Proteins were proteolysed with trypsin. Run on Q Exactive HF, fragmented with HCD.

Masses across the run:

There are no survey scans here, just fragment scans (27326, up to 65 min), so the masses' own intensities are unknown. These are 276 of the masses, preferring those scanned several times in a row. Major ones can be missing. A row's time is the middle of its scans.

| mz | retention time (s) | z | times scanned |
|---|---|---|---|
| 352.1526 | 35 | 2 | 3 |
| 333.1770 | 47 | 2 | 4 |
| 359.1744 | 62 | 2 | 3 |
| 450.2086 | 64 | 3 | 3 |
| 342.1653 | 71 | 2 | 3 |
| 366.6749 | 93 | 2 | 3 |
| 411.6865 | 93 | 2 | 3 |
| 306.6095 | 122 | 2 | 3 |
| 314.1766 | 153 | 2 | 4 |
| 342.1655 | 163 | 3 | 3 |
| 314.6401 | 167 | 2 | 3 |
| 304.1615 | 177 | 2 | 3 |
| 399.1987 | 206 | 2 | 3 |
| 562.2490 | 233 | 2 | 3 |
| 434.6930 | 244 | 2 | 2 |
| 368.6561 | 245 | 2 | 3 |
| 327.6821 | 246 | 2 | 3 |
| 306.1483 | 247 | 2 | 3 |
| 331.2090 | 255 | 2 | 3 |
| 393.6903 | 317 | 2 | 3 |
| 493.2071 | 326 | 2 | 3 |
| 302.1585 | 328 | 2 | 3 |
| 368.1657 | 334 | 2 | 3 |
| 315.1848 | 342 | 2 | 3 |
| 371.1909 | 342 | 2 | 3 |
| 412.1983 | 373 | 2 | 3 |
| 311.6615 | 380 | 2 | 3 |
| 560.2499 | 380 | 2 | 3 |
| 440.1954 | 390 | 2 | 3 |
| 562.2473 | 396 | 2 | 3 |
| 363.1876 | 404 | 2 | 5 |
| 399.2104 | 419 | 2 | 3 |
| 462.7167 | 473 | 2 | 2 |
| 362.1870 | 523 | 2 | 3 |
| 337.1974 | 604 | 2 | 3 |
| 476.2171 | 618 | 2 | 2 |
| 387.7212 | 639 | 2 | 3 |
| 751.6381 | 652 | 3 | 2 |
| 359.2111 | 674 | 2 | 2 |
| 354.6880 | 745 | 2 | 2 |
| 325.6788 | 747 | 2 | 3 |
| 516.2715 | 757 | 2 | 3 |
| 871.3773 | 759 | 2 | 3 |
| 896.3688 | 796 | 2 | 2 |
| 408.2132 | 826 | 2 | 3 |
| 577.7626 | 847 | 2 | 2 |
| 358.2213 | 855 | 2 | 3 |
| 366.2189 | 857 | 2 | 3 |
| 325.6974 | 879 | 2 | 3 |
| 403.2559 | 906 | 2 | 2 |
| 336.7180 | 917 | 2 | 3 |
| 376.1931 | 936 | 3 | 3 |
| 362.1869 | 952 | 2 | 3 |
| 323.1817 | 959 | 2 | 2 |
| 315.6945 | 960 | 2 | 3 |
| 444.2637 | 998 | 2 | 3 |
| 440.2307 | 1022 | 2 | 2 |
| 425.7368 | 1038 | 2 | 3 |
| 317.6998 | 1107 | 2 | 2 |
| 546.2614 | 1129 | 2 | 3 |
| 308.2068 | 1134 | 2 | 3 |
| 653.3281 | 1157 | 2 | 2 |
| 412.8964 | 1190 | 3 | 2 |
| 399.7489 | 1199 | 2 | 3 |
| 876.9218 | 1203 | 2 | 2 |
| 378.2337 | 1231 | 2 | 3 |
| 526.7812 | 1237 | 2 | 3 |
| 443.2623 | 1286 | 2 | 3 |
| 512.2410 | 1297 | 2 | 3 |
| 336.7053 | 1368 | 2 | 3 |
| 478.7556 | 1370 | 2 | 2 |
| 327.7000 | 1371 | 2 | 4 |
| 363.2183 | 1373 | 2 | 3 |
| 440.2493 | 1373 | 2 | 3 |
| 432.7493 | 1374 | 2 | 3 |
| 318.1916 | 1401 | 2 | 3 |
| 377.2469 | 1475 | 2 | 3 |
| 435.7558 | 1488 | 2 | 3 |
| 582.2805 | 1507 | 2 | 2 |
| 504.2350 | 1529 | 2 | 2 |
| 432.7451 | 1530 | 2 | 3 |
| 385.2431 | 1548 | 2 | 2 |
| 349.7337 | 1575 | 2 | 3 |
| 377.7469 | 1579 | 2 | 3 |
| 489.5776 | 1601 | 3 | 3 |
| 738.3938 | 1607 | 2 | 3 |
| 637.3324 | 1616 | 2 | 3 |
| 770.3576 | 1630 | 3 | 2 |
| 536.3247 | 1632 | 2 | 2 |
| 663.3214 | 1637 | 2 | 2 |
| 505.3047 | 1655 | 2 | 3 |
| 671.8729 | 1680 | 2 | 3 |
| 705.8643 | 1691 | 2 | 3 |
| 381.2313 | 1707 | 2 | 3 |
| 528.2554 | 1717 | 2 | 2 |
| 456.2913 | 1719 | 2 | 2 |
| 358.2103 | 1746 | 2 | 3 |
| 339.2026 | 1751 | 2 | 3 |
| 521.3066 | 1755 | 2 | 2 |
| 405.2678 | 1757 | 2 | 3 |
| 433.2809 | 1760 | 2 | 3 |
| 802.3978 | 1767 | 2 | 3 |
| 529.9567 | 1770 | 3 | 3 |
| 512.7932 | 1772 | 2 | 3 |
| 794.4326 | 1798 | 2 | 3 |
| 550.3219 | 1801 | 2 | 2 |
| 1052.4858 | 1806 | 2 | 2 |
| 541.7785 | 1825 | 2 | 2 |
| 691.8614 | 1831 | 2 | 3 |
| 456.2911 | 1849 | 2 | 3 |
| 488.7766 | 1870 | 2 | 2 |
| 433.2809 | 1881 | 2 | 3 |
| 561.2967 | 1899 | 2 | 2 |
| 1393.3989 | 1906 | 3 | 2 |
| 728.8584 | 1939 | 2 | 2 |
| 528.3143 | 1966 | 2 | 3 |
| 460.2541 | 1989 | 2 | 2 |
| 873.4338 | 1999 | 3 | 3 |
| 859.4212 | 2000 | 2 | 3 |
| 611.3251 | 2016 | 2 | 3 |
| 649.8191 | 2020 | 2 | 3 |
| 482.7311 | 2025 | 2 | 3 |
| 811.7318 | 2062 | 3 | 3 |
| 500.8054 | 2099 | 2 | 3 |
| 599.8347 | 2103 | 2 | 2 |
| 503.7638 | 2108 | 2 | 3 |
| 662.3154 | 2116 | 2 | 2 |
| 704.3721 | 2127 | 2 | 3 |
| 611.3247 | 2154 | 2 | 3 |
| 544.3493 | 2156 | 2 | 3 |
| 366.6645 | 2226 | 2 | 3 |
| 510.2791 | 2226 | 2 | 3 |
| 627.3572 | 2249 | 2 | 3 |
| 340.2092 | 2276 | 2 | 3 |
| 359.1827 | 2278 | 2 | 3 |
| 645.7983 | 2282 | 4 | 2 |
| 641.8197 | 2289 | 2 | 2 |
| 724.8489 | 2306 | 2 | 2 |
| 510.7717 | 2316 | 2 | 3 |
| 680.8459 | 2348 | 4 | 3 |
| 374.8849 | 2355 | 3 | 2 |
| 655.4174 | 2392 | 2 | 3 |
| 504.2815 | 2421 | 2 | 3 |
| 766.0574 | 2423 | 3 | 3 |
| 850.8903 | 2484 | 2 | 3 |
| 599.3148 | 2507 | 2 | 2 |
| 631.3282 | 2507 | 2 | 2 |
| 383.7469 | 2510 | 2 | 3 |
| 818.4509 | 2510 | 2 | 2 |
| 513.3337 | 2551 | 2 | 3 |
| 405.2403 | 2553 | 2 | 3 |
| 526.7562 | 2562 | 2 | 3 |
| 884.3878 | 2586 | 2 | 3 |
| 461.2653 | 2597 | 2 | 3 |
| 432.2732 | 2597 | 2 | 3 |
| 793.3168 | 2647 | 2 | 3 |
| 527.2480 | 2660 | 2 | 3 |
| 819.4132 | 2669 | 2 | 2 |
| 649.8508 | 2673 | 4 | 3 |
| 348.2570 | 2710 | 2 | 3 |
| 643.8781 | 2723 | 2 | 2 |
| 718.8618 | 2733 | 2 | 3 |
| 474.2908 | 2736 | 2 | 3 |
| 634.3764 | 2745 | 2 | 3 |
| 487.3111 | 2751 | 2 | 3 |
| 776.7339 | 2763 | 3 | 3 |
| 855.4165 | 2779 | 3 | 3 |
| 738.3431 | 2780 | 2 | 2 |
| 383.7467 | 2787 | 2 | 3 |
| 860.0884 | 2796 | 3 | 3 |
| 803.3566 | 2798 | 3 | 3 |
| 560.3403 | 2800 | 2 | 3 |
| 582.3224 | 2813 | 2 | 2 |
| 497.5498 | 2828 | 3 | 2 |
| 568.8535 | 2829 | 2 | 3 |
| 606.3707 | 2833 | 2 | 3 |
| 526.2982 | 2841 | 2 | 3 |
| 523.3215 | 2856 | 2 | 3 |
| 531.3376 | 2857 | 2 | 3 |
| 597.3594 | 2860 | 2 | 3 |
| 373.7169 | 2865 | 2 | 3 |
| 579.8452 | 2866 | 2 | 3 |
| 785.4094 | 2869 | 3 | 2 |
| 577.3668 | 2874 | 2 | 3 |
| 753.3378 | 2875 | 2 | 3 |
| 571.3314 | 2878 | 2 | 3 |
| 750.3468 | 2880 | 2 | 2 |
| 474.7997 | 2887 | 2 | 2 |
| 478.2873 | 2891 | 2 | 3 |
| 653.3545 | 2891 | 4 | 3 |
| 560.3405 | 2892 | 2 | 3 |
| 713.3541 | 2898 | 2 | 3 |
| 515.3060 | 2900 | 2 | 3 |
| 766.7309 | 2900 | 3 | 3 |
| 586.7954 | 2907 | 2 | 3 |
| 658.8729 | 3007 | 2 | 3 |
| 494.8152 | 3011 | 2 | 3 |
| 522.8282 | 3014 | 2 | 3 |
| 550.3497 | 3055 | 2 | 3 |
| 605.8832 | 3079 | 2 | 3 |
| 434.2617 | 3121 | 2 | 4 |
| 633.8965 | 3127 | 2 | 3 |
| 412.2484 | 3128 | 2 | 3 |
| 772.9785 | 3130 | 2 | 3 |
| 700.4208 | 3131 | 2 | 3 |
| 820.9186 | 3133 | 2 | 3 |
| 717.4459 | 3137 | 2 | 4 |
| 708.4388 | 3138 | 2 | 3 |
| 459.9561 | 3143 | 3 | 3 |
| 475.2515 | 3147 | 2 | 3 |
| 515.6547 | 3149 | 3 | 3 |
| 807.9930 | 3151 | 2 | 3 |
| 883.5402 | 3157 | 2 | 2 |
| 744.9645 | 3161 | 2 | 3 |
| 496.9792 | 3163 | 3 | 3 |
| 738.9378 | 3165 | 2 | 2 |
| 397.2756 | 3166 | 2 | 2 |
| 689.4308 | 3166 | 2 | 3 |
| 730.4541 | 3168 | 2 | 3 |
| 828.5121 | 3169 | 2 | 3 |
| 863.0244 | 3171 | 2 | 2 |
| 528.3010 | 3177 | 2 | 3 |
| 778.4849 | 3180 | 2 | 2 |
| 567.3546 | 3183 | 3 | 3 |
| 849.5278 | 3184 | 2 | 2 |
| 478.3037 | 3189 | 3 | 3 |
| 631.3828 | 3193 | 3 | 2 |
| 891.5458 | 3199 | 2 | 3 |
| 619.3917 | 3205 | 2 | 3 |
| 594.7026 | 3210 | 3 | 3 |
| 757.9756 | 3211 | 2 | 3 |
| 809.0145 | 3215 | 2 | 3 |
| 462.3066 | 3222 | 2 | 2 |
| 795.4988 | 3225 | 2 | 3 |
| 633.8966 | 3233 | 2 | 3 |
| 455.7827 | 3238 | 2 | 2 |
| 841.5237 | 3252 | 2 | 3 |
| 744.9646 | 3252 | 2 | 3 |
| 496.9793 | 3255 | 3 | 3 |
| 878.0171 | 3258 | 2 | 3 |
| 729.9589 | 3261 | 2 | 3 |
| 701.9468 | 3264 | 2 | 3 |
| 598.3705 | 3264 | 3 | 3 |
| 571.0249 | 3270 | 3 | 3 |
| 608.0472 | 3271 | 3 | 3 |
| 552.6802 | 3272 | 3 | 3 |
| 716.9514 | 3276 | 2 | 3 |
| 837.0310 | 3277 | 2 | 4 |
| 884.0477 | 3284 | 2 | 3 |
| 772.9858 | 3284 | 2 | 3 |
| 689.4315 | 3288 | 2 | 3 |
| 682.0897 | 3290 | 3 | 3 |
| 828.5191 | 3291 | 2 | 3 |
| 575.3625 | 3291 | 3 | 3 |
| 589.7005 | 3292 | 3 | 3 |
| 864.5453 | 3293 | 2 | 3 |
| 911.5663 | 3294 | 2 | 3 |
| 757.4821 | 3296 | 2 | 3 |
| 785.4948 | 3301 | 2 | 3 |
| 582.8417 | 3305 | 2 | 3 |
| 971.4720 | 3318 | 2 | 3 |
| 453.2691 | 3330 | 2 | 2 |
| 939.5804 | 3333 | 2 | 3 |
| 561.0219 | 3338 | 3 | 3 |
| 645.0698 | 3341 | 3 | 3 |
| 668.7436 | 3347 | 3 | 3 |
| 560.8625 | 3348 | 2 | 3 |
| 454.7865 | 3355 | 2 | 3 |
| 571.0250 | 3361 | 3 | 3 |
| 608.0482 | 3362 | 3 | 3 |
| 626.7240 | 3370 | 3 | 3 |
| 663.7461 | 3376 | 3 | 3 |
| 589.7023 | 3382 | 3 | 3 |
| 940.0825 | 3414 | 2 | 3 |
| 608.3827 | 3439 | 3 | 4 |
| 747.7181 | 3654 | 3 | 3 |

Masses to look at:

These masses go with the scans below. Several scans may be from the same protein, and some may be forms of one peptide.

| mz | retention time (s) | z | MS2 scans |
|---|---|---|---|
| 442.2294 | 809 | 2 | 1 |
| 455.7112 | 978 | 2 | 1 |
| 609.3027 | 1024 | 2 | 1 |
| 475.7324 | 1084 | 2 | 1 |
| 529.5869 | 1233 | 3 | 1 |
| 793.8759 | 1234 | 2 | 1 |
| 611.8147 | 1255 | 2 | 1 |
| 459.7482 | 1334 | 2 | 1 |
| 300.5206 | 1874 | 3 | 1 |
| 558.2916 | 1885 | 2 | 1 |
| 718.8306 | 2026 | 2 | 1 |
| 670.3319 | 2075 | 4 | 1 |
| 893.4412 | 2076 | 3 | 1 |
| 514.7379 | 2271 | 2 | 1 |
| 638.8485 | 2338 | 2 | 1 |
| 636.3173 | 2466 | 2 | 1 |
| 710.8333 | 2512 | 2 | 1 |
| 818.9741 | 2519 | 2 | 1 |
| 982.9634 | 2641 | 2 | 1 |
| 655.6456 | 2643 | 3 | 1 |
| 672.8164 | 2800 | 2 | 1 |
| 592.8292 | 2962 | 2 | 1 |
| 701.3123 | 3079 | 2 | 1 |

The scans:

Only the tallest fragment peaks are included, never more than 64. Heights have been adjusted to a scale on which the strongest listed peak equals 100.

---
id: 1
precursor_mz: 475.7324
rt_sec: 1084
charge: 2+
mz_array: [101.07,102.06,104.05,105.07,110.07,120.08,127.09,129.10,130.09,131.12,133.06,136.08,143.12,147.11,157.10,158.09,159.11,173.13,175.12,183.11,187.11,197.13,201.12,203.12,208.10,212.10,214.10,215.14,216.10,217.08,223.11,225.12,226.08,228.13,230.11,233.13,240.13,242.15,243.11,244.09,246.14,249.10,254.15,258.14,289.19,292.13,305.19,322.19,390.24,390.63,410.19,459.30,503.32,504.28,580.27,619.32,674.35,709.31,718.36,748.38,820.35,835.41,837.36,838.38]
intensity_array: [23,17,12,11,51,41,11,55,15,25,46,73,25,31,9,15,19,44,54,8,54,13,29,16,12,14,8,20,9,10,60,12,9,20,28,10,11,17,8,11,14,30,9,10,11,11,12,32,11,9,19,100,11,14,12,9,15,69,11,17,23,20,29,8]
Shortlist:
1. IQEEEFR [98%]
What each peak is: {"709.31": "y5", "175.12": "y1", "120.08": "immonium F", "322.19": "y2", "837.36": "y6", "820.35": "y6-NH3", "101.07": "immonium Q", "410.19": "y6-H2O++", "242.15": "b2", "102.06": "immonium E", "158.09": "y1-NH3", "580.27": "y4", "225.12": "b2-NH3"}

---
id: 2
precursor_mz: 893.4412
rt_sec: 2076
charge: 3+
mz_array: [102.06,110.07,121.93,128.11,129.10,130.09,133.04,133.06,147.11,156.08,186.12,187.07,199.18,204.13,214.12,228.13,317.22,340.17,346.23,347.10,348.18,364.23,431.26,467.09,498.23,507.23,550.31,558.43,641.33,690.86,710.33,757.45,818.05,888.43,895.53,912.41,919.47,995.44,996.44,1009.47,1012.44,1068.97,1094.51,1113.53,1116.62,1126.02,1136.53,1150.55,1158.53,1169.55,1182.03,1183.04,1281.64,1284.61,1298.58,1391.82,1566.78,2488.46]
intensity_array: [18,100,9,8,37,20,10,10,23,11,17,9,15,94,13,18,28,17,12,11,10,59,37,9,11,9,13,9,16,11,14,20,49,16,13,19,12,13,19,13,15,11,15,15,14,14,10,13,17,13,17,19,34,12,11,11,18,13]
Shortlist:
1. LIHGEC[Carbamidomethyl]MATVGEVGNSEHNLVNIGK [99%]
What each peak is: {"110.07": "immonium H", "204.13": "y2", "364.23": "b3", "818.05": "y23+++", "431.26": "y4", "129.10": "y1-H2O", "1281.64": "y12", "317.22": "y3", "147.11": "y1", "757.45": "y7", "130.09": "y1-NH3", "912.41": "b8", "1566.78": "y15", "228.13": "int(NL)", "102.06": "immonium E", "186.12": "y2-H2O", "641.33": "y12++", "199.18": "a2", "1094.51": "b10-H2O", "710.33": "b6", "995.44": "b9-H2O", "550.31": "b5", "214.12": "int(VN)", "1169.55": "b11", "346.23": "b3-H2O", "919.47": "y18++", "1298.58": "b12", "498.23": "b9-H2O++", "690.86": "y13++", "347.10": "int(GEC[Carbamidomethyl])", "133.04": "immonium C(cam)", "187.07": "int(GE)", "507.23": "b9++"}

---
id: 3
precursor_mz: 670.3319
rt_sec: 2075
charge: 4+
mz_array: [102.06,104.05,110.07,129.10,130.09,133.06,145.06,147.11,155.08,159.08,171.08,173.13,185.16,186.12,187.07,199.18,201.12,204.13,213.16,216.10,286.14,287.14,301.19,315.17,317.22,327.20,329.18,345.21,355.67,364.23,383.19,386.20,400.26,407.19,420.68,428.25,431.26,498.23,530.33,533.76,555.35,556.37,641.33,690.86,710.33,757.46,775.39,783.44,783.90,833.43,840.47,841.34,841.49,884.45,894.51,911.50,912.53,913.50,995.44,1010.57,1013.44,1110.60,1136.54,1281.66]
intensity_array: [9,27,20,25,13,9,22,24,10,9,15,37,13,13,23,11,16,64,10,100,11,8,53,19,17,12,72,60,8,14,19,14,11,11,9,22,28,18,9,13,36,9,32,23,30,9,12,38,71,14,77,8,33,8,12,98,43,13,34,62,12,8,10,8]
The same neutral mass as scan 2, at another charge and at about the same time. Recurring here: scan 2's y1, y2, y3, y4, y7, y12, y12++ and y13++.
Shortlist:
1. LIHGEC[Carbamidomethyl]MATVGEVGNSEHNLVNIGK [99%]
What each peak is: {"783.90": "y15++", "204.13": "y2", "995.44": "b9-H2O", "641.33": "y12++", "710.33": "b6", "431.26": "y4", "104.05": "immonium M", "129.10": "y1-H2O", "147.11": "y1", "690.86": "y13++", "110.07": "immonium H", "498.23": "b9-H2O++", "317.22": "y3", "364.23": "b3", "833.43": "y16++", "130.09": "y1-NH3", "186.12": "y2-H2O", "1013.44": "b9", "775.39": "y15-NH3++", "327.20": "int(NLV)", "894.51": "y8", "199.18": "a2", "757.46": "y7", "530.33": "y5", "102.06": "immonium E", "355.67": "b6++", "1281.66": "y12", "1110.60": "y10"}
Looks chimeric with: SGAIVAGPMPLPTK (2+, m/z 669.88): b2 145.06, b3 216.10, b4 329.18, y3 345.21, b5 428.25, y5 555.35, y7 783.44, y8 840.47, y9 911.50, y10 1010.57

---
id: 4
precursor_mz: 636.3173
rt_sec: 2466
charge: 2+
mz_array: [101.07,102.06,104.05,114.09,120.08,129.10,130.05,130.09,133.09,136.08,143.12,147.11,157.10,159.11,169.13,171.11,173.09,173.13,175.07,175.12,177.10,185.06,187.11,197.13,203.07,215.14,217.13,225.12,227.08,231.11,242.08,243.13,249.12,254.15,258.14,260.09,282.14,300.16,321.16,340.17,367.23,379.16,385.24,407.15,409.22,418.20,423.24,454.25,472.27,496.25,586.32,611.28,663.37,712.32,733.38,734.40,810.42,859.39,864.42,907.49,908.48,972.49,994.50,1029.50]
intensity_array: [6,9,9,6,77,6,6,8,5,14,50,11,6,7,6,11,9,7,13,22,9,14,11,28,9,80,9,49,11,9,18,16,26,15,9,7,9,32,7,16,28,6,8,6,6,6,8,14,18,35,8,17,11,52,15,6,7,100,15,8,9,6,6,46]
Shortlist:
1. ELGIFTDSAYR [99%]
What each peak is: {"859.39": "y7", "215.14": "a2", "120.08": "immonium F", "712.32": "y6", "143.12": "int(LG-CO)", "225.12": "b2-H2O", "1029.50": "y9", "496.25": "y4", "300.16": "b3", "249.12": "int(FT)", "175.12": "y1", "611.28": "y5", "243.13": "b2", "136.08": "immonium Y", "171.11": "int(LG)", "282.14": "b3-H2O", "231.11": "int(FT-H2O)", "102.06": "a1", "321.16": "y2-NH3", "972.49": "y8", "409.22": "y3"}
Looks chimeric with: DSGFMFNPVEK (2+, m/z 635.79): y1 147.11, b2 203.07, b3 260.09, b4 407.15, y4 472.27, y5 586.32, y6 733.38, y7 864.42

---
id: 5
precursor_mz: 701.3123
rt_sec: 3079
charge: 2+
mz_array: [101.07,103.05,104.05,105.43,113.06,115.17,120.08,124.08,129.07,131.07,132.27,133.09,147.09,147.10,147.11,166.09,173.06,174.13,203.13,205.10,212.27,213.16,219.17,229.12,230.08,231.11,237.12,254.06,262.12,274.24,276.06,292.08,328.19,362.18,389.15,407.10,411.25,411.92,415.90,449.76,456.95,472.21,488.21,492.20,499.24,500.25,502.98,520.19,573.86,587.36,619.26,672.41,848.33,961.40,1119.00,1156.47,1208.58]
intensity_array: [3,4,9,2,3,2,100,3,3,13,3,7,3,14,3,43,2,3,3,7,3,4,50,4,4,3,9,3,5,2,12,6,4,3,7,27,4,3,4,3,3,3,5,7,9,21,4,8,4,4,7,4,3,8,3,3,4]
Shortlist:
1. MC[Carbamidomethyl]DLVLDGGFGAF [99%]
What each peak is: {"120.08": "immonium F", "166.09": "y1", "407.10": "b3", "276.06": "int(C[Carbamidomethyl]D)", "104.05": "immonium M", "237.12": "y2", "520.19": "b4", "961.40": "b9", "619.26": "b5", "205.10": "int(GF)", "492.20": "a4", "389.15": "int(C[Carbamidomethyl]DL)", "292.08": "b2", "488.21": "int(C[Carbamidomethyl]DLV)", "262.12": "int(GGF)", "229.12": "int(DL)", "328.19": "int(DLV)", "213.16": "int(LV)", "230.08": "int(DGG)", "129.07": "int(GA)", "101.07": "int(GA-CO)", "173.06": "int(DG)"}

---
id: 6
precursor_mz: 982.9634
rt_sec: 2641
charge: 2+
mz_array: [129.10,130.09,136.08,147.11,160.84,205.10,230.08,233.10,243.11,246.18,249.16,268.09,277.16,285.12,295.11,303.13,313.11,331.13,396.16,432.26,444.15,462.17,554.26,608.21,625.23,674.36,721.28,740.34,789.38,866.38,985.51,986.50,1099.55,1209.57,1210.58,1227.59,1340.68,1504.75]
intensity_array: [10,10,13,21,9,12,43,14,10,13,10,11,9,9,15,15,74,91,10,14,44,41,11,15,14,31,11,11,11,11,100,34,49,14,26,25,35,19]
Shortlist:
1. DNTMYIQNPVDNQWVK [99%]
What each peak is: {"985.51": "y8", "331.13": "b3", "313.11": "b3-H2O", "1099.55": "y9", "444.15": "b4-H2O", "230.08": "b2", "462.17": "b4", "1340.68": "y11", "674.36": "y5", "1210.58": "y10-NH3", "1227.59": "y10", "147.11": "y1", "608.21": "b5-NH3", "303.13": "a3", "625.23": "b5", "233.10": "int(TM)", "432.26": "y3", "246.18": "y2", "136.08": "immonium Y", "205.10": "int(TM-CO)", "789.38": "y6", "740.34": "int(PVDNQW)", "721.28": "b6-NH3", "554.26": "int(PVDNQ)", "866.38": "b7", "130.09": "y1-NH3", "396.16": "int(TMY)", "243.11": "int(QN)", "129.10": "y1-H2O", "249.16": "int(YI-CO)", "277.16": "int(YI)"}

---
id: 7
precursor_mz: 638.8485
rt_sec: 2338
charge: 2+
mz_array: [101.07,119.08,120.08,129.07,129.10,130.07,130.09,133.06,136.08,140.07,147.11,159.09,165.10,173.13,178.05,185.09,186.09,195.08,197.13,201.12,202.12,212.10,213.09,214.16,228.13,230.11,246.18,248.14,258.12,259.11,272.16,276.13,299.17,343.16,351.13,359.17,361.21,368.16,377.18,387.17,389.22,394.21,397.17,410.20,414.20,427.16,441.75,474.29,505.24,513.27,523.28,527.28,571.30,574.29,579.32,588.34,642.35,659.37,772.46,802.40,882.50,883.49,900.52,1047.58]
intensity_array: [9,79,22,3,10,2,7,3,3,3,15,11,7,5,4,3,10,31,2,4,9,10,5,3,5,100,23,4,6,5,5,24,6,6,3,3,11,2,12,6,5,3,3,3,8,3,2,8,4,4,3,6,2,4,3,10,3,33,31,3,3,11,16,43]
Shortlist:
1. TQFQIANLDVK [99%]
What each peak is: {"230.11": "b2", "1047.58": "y9", "659.37": "y6", "772.46": "y7", "276.13": "int(QF)", "246.18": "y2", "120.08": "immonium F", "900.52": "y8", "147.11": "y1", "377.18": "b3", "361.21": "y3", "883.49": "y8-NH3", "588.34": "y5", "186.09": "int(AN)", "212.10": "b2-H2O", "129.10": "y1-H2O", "101.07": "immonium Q", "202.12": "a2", "474.29": "y4", "414.20": "int(ANLD)", "130.09": "y1-NH3", "343.16": "int(NLD)", "299.17": "int(IAN)", "389.22": "int(FQI)", "228.13": "int(NL)", "213.09": "b2-NH3", "505.24": "b4", "248.14": "int(QF-CO)", "359.17": "b3-H2O", "579.32": "y10-H2O++", "882.50": "y8-H2O", "441.75": "y8-H2O++"}

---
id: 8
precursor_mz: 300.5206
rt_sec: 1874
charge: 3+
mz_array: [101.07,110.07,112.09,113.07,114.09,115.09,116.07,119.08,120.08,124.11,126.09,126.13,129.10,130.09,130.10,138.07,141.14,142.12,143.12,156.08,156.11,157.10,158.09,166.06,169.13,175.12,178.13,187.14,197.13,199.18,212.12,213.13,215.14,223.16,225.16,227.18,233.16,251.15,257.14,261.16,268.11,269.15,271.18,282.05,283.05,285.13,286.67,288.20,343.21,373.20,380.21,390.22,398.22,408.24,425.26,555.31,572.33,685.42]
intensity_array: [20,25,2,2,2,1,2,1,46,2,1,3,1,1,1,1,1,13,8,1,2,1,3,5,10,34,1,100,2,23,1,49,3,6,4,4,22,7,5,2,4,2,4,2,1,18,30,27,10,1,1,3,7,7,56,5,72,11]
Shortlist:
1. TIIFHLR [99%]
What each peak is: {"187.14": "a2", "572.33": "y4", "425.26": "y3", "213.13": "y3++", "120.08": "immonium F", "175.12": "y1", "286.67": "y4++", "288.20": "y2", "110.07": "immonium H", "199.18": "int(II-CO)", "233.16": "int(IF-CO)", "285.13": "int(FH)", "685.42": "y5", "343.21": "y5++", "251.15": "int(HL)", "408.24": "y3-NH3", "398.22": "int(IFH)", "223.16": "int(HL-CO)", "257.14": "int(FH-CO)", "555.31": "y4-NH3", "227.18": "int(II)", "271.18": "y2-NH3", "215.14": "b2", "158.09": "y1-NH3", "261.16": "int(IF)", "197.13": "b2-H2O", "112.09": "immonium R-NH3"}

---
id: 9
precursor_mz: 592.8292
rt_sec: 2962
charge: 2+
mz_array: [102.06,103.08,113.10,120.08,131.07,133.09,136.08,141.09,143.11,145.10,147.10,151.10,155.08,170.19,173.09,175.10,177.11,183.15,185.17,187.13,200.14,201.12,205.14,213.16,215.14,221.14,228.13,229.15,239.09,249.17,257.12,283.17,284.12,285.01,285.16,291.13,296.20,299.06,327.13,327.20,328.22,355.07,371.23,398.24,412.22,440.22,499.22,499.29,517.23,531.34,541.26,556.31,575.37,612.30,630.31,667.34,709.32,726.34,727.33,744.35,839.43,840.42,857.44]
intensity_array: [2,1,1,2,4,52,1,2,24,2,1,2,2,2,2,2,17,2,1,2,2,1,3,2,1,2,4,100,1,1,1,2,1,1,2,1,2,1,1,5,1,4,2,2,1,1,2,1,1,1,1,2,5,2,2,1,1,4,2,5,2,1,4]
Shortlist:
1. ATEGTGINIVPL [99%]
What each peak is: {"229.15": "y2", "327.20": "int(NIV)", "744.35": "b8", "228.13": "int(IN)", "857.44": "b9", "726.34": "b8-H2O", "499.22": "b6-H2O", "612.30": "b7-H2O", "839.43": "b9-H2O", "173.09": "b2", "285.16": "int(GIN)", "102.06": "immonium E", "155.08": "b2-H2O", "630.31": "b7", "200.14": "int(IN-CO)", "398.24": "int(GINI)", "145.10": "a2", "727.33": "b8-NH3", "213.16": "int(IV)", "517.23": "b6", "328.22": "y3", "284.12": "b3-H2O", "185.17": "int(IV-CO)"}

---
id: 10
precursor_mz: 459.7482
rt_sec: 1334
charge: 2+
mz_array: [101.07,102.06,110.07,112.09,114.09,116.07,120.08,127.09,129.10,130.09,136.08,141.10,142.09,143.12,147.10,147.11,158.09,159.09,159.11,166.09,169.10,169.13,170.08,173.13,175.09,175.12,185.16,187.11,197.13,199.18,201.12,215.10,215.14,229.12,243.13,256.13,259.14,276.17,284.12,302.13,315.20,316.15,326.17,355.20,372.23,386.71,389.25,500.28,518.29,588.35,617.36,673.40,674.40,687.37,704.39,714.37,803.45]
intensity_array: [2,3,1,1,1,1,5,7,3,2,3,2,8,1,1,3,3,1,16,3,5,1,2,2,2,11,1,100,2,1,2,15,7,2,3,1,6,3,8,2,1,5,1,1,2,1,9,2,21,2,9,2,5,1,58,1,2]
Shortlist:
1. DVSVEITR [99%]
What each peak is: {"187.11": "a2", "704.39": "y6", "518.29": "y4", "215.10": "b2", "175.12": "y1", "617.36": "y5", "389.25": "y3", "284.12": "b3-H2O", "215.14": "int(IT)", "259.14": "y2-NH3", "316.15": "int(SVE)", "158.09": "y1-NH3", "276.17": "y2", "102.06": "immonium E", "243.13": "int(EI)", "302.13": "b3", "201.12": "int(VE-CO)", "372.23": "y3-NH3", "197.13": "int(IT-H2O)", "229.12": "int(VE)", "500.28": "y4-H2O", "687.37": "y6-NH3", "112.09": "immonium R-NH3"}

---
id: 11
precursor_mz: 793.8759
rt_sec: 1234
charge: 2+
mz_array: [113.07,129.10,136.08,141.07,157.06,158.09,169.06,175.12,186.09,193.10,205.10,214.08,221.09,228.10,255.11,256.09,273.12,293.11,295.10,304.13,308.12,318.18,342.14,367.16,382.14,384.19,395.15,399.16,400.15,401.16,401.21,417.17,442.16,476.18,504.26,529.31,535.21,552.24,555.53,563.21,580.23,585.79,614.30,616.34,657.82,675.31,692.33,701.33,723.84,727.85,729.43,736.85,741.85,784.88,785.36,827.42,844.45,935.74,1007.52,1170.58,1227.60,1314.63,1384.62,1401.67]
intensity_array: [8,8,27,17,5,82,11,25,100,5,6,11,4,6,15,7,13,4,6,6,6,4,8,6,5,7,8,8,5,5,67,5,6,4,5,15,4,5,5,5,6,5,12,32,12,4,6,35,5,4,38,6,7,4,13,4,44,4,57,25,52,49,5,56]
Shortlist:
1. NASSGYYDLSKPER [99%]
What each peak is: {"186.09": "b2", "158.09": "a2", "401.21": "y3", "1007.52": "y8", "1401.67": "y12", "1227.60": "y10", "1314.63": "y11", "844.45": "y7", "729.43": "y6", "701.33": "y12++", "616.34": "y5", "136.08": "immonium Y", "175.12": "y1", "1170.58": "y9", "529.31": "y4", "255.11": "b3-H2O", "273.12": "b3", "785.36": "prec-NH3++", "614.30": "y10++", "657.82": "y11++", "169.06": "b2-NH3", "342.14": "b4-H2O", "395.15": "int(SSGY)", "399.16": "b5-H2O", "256.09": "b3-NH3", "384.19": "y3-NH3", "736.85": "y13++", "580.23": "b6", "442.16": "int(YYD)", "308.12": "int(SGY)", "692.33": "y12-H2O++", "552.24": "a6", "504.26": "y8++", "417.17": "b5", "400.15": "b5-NH3", "193.10": "int(GY-CO)", "563.21": "b6-NH3", "585.79": "y9++", "221.09": "int(GY)", "827.42": "y7-NH3", "727.85": "y13-H2O++"}

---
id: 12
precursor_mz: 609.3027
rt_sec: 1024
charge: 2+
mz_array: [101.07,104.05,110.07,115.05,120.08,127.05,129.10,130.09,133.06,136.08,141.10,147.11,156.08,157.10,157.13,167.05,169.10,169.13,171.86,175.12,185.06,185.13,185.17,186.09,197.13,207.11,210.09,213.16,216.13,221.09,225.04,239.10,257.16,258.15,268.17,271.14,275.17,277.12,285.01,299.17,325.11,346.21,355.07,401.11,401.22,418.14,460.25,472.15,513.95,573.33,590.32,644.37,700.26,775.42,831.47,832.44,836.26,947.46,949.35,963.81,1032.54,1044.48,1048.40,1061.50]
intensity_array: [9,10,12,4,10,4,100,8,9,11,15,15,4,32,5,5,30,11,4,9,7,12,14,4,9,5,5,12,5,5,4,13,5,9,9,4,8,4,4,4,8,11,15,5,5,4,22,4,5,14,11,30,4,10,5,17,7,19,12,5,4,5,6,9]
Shortlist:
1. GVNDGMAINAQK [99%]
What each peak is: {"129.10": "a2", "157.10": "b2", "644.37": "y6", "460.25": "y4", "947.46": "y9", "832.44": "y8", "147.11": "y1", "573.33": "y5", "185.13": "int(AI)", "346.21": "y3", "775.42": "y7", "104.05": "immonium M", "258.15": "y2-NH3", "1061.50": "y10", "101.07": "immonium Q", "130.09": "y1-NH3", "275.17": "y2", "157.13": "int(AI-CO)", "1044.48": "y10-NH3", "257.16": "y2-H2O", "271.14": "b3", "186.09": "int(NA)", "299.17": "int(AIN)", "418.14": "int(NDGM)"}

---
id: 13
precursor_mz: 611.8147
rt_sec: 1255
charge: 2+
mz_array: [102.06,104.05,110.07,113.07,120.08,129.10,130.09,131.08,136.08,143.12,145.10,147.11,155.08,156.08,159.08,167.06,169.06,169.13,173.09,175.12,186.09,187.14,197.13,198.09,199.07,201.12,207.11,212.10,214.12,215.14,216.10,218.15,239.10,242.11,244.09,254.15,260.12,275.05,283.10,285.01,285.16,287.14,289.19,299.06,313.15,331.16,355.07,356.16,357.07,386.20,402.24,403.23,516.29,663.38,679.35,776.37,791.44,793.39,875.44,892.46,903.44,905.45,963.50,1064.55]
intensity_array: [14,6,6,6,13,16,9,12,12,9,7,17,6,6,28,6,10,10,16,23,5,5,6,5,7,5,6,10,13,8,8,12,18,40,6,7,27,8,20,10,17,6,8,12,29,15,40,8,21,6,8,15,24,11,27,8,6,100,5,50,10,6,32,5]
Shortlist:
1. TGTAVNYNNLR [99%]
What each peak is: {"793.39": "y6", "892.46": "y7", "242.11": "b3-H2O", "963.50": "y8", "313.15": "b4-H2O", "159.08": "b2", "260.12": "b3", "679.35": "y5", "516.29": "y4", "175.12": "y1", "285.16": "int(AVN)", "173.09": "int(TA)", "331.16": "b4", "214.12": "int(VN)", "131.08": "a2", "136.08": "immonium Y", "402.24": "y3", "776.37": "y6-NH3", "145.10": "int(TA-CO)", "386.20": "int(TAVN)", "155.08": "int(TA-H2O)", "1064.55": "y9", "875.44": "y7-NH3"}

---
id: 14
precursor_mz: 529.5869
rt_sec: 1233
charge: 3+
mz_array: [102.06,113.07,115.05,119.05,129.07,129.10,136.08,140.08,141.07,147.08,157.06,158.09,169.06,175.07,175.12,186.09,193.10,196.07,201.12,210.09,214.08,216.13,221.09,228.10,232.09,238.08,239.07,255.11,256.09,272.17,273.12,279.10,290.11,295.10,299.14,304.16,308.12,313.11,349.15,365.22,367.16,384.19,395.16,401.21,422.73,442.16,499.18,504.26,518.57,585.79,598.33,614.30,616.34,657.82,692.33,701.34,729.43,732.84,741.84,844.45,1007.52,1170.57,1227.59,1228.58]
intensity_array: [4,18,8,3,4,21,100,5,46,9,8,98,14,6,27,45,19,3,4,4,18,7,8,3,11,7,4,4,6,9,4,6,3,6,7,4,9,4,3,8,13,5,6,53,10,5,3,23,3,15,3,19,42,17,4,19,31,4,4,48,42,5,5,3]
Same neutral mass as scan 11, at another charge and at about the same time. Recurring here: scan 11's y7, y8, y8++, y9++, y10, y10++, y11++ and y12++.
Shortlist:
1. NASSGYYDLSKPER [99%]
What each peak is: {"136.08": "immonium Y", "158.09": "a2", "401.21": "y3", "844.45": "y7", "186.09": "b2", "616.34": "y5", "1007.52": "y8", "729.43": "y6", "175.12": "y1", "504.26": "y8++", "193.10": "int(GY-CO)", "614.30": "y10++", "701.34": "y12++", "214.08": "int(SSG-H2O)", "657.82": "y11++", "585.79": "y9++", "169.06": "b2-NH3", "232.09": "int(SSG)", "422.73": "y7++", "308.12": "int(SGY)", "147.08": "int(SS-CO)", "221.09": "int(GY)", "365.22": "y6++", "157.06": "int(SS-H2O)", "216.13": "int(SK)", "175.07": "int(SS)", "256.09": "b3-NH3", "279.10": "int(YD)", "395.16": "int(SSGY)", "1227.59": "y10", "384.19": "y3-NH3", "442.16": "int(YYD)", "201.12": "int(LS)", "255.11": "b3-H2O", "692.33": "y12-H2O++", "273.12": "b3", "304.16": "y2", "102.06": "immonium E", "598.33": "y5-H2O", "290.11": "int(SGY-H2O)", "499.18": "int(GYYD)"}

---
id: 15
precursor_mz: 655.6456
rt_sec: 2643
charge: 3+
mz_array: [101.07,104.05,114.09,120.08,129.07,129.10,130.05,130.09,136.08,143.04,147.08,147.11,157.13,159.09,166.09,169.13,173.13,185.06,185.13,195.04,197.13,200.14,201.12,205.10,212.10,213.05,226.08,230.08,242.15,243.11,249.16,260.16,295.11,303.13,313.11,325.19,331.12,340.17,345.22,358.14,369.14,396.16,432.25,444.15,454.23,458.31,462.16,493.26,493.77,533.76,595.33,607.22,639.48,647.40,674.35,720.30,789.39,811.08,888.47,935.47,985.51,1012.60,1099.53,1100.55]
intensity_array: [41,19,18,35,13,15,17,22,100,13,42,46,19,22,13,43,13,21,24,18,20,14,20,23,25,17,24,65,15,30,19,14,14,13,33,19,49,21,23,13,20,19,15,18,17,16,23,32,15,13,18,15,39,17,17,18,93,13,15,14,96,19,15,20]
The same neutral mass as scan 6, at another charge and at about the same time. Recurring here: scan 6's b2, b3, b4, y1, y3, y5, y6 and y8.
Shortlist:
1. DNTMYIQNPVDNQWVK [99%]
What each peak is: {"136.08": "immonium Y", "985.51": "y8", "789.39": "y6", "230.08": "b2", "331.12": "b3", "147.11": "y1", "169.13": "int(PV-CO)", "101.07": "immonium Q", "313.11": "b3-H2O", "493.26": "y8++", "243.11": "int(QN)", "212.10": "int(NP)", "462.16": "b4", "130.09": "y1-NH3", "159.09": "immonium W", "197.13": "int(PV)", "396.16": "int(TMY)", "104.05": "immonium M", "444.15": "b4-H2O", "720.30": "b6-H2O", "674.35": "y5", "213.05": "b2-NH3", "432.25": "y3", "888.47": "y7", "242.15": "int(IQ)", "607.22": "b5-H2O", "129.10": "y1-H2O", "295.11": "int(MY)", "358.14": "int(DNQ)", "303.13": "a3"}

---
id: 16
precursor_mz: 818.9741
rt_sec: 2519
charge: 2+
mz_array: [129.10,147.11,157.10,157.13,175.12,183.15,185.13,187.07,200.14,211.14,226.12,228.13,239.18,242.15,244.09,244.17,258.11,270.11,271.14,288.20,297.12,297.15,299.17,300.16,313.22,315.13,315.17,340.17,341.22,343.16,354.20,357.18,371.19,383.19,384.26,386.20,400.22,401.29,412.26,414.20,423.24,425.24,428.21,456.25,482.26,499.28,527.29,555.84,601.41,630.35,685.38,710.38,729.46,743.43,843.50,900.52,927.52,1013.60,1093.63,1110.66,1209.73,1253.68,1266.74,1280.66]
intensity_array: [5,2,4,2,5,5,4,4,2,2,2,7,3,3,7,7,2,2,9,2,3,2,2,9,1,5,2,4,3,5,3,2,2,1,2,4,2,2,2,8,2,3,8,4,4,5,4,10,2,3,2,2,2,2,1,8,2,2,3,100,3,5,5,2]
Shortlist:
1. LADAGVPLGNQTVLLR [99%]
What each peak is: {"1110.66": "y10", "555.84": "y10++", "300.16": "b3", "900.52": "y8", "428.21": "b5", "244.09": "int(DAG)", "228.13": "int(AGV)", "499.28": "a6", "175.12": "y1", "315.13": "int(ADAG)", "1266.74": "y12", "183.15": "int(PL-CO)", "343.16": "int(DAGV)", "129.10": "int(GV-CO)", "187.07": "int(AD)", "527.29": "b6", "157.10": "int(GV)", "185.13": "b2", "1209.73": "y11", "1093.63": "y10-NH3", "157.13": "a2", "288.20": "y2", "211.14": "int(PL)", "1013.60": "y9", "601.41": "y5", "401.29": "y3", "371.19": "b4", "729.46": "y6", "384.26": "y3-NH3", "258.11": "int(ADA)", "400.22": "a5", "843.50": "y7"}

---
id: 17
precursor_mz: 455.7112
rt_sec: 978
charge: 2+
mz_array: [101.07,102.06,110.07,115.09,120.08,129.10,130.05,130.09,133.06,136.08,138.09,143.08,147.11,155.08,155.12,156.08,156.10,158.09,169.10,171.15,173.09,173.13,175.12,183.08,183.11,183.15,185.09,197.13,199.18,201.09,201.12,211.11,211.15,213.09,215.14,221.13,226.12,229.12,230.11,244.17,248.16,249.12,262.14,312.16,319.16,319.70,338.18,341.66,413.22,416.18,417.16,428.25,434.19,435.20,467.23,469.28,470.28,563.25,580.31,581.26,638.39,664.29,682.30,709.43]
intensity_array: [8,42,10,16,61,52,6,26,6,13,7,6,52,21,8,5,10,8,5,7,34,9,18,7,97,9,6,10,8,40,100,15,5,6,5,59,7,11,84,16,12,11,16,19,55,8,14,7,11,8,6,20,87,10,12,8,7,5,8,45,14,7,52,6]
Shortlist:
1. EVTFDGDK [99%]
What each peak is: {"201.12": "a2", "434.19": "y4", "120.08": "immonium F", "221.13": "int(TF-CO)", "319.16": "y3", "682.30": "y6", "129.10": "y1-H2O", "147.11": "y1", "581.26": "y5", "102.06": "a1", "130.09": "y1-NH3", "312.16": "b3-H2O", "262.14": "y2", "211.11": "b2-H2O", "249.12": "int(TF)", "229.12": "b2", "416.18": "y4-H2O", "341.66": "y6++", "664.29": "y6-H2O", "417.16": "y4-NH3", "563.25": "y5-H2O"}

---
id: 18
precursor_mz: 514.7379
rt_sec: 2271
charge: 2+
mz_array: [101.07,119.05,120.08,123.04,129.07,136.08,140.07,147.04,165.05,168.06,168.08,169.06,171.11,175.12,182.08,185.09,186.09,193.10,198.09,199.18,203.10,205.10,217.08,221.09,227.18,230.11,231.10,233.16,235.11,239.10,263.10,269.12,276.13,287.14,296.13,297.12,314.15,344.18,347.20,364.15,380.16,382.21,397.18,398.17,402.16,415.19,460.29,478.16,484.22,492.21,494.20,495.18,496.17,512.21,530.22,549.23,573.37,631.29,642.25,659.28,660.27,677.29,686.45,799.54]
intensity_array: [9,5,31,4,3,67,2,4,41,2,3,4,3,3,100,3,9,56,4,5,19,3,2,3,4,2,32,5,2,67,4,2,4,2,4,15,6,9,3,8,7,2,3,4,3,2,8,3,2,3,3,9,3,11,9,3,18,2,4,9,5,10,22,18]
Shortlist:
1. QGQTDFIGY [99%]
What each peak is: {"182.08": "y1", "239.10": "y2", "136.08": "immonium Y", "120.08": "immonium F", "297.12": "b3-NH3", "512.21": "b5-H2O", "677.29": "b6", "530.22": "b5", "186.09": "b2", "659.28": "b6-H2O", "101.07": "a1", "364.15": "int(TDF)", "314.15": "b3", "660.27": "b6-NH3", "398.17": "b4-NH3", "169.06": "b2-NH3", "263.10": "int(DF)", "296.13": "b3-H2O", "171.11": "int(IG)", "397.18": "b4-H2O", "492.21": "int(QTDF)", "402.16": "int(GQTD)", "168.08": "b2-H2O", "221.09": "y2-H2O", "415.19": "b4", "217.08": "int(TD)", "230.11": "int(QT)", "269.12": "int(GQT-H2O)", "287.14": "int(GQT)", "235.11": "int(DF-CO)"}

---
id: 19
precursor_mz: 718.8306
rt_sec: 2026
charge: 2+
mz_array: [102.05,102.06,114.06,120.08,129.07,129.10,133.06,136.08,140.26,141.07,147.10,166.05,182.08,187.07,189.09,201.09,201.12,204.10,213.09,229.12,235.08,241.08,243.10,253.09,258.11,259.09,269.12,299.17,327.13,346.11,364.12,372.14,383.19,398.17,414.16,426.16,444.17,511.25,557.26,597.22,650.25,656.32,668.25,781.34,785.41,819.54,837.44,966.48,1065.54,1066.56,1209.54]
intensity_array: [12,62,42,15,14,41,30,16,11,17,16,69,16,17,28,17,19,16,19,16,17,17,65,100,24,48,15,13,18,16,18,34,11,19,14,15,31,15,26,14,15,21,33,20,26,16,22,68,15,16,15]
Shortlist:
1. AGEADLVIAGGTESM[Oxidation] [99%]
What each peak is: {"253.09": "y2", "166.05": "y1", "102.06": "immonium E", "668.25": "y7", "444.17": "b5", "189.09": "y2-CH4SO", "557.26": "b6", "258.11": "b3", "656.32": "b7", "781.34": "y8", "364.12": "y3-H2O", "235.08": "y2-H2O", "426.16": "b5-H2O", "650.25": "y7-H2O", "597.22": "y6", "129.07": "b2", "299.17": "int(IAGG)"}

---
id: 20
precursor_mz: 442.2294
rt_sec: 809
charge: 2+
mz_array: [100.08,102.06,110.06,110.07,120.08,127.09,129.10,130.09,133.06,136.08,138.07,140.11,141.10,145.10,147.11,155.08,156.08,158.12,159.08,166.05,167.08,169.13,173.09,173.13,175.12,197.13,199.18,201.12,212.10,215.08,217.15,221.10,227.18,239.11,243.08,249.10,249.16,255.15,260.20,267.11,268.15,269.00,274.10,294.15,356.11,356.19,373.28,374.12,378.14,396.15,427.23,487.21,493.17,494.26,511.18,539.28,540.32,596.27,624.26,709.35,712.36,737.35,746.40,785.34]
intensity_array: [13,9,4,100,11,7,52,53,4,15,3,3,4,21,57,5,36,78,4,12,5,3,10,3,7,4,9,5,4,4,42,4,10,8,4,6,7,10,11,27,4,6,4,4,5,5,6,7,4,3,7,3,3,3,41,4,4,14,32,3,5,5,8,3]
Shortlist:
1. HEEDLLK [99%]
What each peak is: {"110.07": "immonium H", "147.11": "y1", "130.09": "y1-NH3", "129.10": "y1-H2O", "511.18": "b4", "624.26": "b5", "267.11": "b2", "596.27": "a5", "260.20": "y2", "227.18": "int(LL)", "199.18": "int(LL-CO)", "102.06": "immonium E", "239.11": "a2", "746.40": "y6", "374.12": "int(EED)", "373.28": "y3", "249.10": "b2-H2O", "356.11": "int(EED-H2O)", "737.35": "b6", "378.14": "b3-H2O", "709.35": "a6", "493.17": "b4-H2O", "396.15": "b3"}

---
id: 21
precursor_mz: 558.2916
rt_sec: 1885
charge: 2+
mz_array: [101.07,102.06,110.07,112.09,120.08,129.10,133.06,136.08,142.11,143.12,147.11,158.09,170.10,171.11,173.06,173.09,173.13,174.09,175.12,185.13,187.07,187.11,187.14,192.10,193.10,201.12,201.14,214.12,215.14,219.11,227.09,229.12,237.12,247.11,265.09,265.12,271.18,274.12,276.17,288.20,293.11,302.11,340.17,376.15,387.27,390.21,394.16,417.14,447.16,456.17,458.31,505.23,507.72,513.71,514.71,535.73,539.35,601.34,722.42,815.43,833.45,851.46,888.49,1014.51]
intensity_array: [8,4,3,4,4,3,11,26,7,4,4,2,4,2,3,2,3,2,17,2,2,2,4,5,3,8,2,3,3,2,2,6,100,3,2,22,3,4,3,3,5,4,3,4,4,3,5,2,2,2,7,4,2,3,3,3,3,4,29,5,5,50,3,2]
Shortlist:
1. TYEYTAVLR [99%]
What each peak is: {"237.12": "a2", "851.46": "y7", "722.42": "y6", "136.08": "immonium Y", "265.12": "b2", "175.12": "y1", "458.31": "y4", "293.11": "int(YE)", "833.45": "y7-H2O", "394.16": "b3", "387.27": "y3", "376.15": "b3-H2O", "143.12": "int(AV-CO)", "102.06": "immonium E", "112.09": "immonium R-NH3", "247.11": "b2-H2O", "271.18": "y2-NH3", "288.20": "y2", "456.17": "int(YEY)", "171.11": "int(AV)", "173.09": "int(TA)", "158.09": "y1-NH3"}

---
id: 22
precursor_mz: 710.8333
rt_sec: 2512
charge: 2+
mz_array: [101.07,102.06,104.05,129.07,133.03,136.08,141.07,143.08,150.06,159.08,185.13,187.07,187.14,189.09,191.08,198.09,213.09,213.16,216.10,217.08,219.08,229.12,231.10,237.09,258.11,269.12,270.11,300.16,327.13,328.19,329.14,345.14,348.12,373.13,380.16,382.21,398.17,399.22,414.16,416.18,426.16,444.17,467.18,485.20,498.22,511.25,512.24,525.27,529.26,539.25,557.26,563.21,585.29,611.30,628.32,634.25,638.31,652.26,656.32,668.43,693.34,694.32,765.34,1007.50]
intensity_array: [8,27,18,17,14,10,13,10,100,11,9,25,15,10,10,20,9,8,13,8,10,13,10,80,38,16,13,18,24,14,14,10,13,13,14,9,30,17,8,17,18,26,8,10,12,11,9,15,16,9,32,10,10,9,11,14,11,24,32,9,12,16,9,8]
Relative to scan 19, this peptide measures about 15.99 Da lighter. The peaks in common include that scan's b2, b3, b5, b6 and b7. Shifted by that mass: that scan's y1 to 150.06, y2 to 237.09, y7 to 652.26, y8 to 765.34.
Shortlist:
1. AGEADLVIAGGTESM [99%]
What each peak is: {"150.06": "y1", "237.09": "y2", "258.11": "b3", "557.26": "b6", "656.32": "b7", "102.06": "immonium E", "444.17": "b5", "187.07": "int(GE)", "652.26": "y7", "198.09": "int(GGT-H2O)", "300.16": "int(ADL)", "426.16": "b5-H2O", "104.05": "immonium M", "416.18": "a5", "129.07": "b2", "399.22": "int(ADLV)", "529.26": "a6", "328.19": "int(DLV)", "329.14": "b4", "634.25": "y7-H2O", "348.12": "y3-H2O", "141.07": "int(GT-H2O)", "216.10": "int(GGT)", "373.13": "int(GEAD)", "229.12": "int(DL)", "638.31": "b7-H2O", "159.08": "int(GT)", "563.21": "y6-H2O", "231.10": "int(TE)", "189.09": "int(ES-CO)", "219.08": "y2-H2O", "345.14": "int(GGTE)", "213.09": "int(TE-H2O)", "765.34": "y8", "539.25": "b6-H2O", "185.13": "int(IA)", "467.18": "y4", "217.08": "int(ES)", "101.07": "a2", "213.16": "int(LV)"}

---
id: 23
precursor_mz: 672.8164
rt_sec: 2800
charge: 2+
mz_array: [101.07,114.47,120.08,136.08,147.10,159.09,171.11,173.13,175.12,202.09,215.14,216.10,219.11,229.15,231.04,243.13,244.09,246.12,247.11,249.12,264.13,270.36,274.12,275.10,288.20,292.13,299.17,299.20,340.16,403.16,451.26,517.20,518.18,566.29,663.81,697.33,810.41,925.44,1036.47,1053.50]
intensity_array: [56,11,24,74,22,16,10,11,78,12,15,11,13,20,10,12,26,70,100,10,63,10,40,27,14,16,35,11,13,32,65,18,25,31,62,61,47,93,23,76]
Shortlist:
1. QYQDLMDYIR [99%]
What each peak is: {"925.44": "y7", "175.12": "y1", "1053.50": "y8", "136.08": "immonium Y", "451.26": "y3", "264.13": "a2", "663.81": "prec-H2O++", "697.33": "y5", "101.07": "a1", "810.41": "y6", "274.12": "b2-H2O", "403.16": "b3-NH3", "566.29": "y4", "275.10": "b2-NH3", "244.09": "int(QD)", "518.18": "b4-NH3", "1036.47": "y8-NH3", "517.20": "b4-H2O", "292.13": "b2", "288.20": "y2", "340.16": "y5-H2O++", "216.10": "int(QD-CO)"}

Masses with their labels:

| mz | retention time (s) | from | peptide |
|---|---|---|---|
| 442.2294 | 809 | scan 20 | HEEDLLK |
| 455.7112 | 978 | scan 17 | EVTFDGDK |
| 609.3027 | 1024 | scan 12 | GVNDGMAINAQK |
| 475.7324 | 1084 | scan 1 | IQEEEFR |
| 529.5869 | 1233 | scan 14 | NASSGYYDLSKPER |
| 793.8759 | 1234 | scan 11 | NASSGYYDLSKPER |
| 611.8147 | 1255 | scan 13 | TGTAVNYNNLR |
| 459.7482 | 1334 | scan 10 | DVSVEITR |
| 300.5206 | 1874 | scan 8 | TIIFHLR |
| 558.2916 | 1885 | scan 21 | TYEYTAVLR |
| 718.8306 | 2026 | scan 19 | AGEADLVIAGGTESM[Oxidation] |
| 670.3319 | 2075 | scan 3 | LIHGEC[Carbamidomethyl]MATVGEVGNSEHNLVNIGK |
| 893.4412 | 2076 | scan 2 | LIHGEC[Carbamidomethyl]MATVGEVGNSEHNLVNIGK |
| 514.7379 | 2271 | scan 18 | QGQTDFIGY |
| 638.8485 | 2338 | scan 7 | TQFQIANLDVK |
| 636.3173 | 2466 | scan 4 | ELGIFTDSAYR |
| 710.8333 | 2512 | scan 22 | AGEADLVIAGGTESM |
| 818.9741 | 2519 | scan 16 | LADAGVPLGNQTVLLR |
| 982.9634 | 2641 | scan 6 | DNTMYIQNPVDNQWVK |
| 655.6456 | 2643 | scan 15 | DNTMYIQNPVDNQWVK |
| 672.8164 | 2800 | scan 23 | QYQDLMDYIR |
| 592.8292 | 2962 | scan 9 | ATEGTGINIVPL |
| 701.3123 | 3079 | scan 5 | MC[Carbamidomethyl]DLVLDGGFGAF |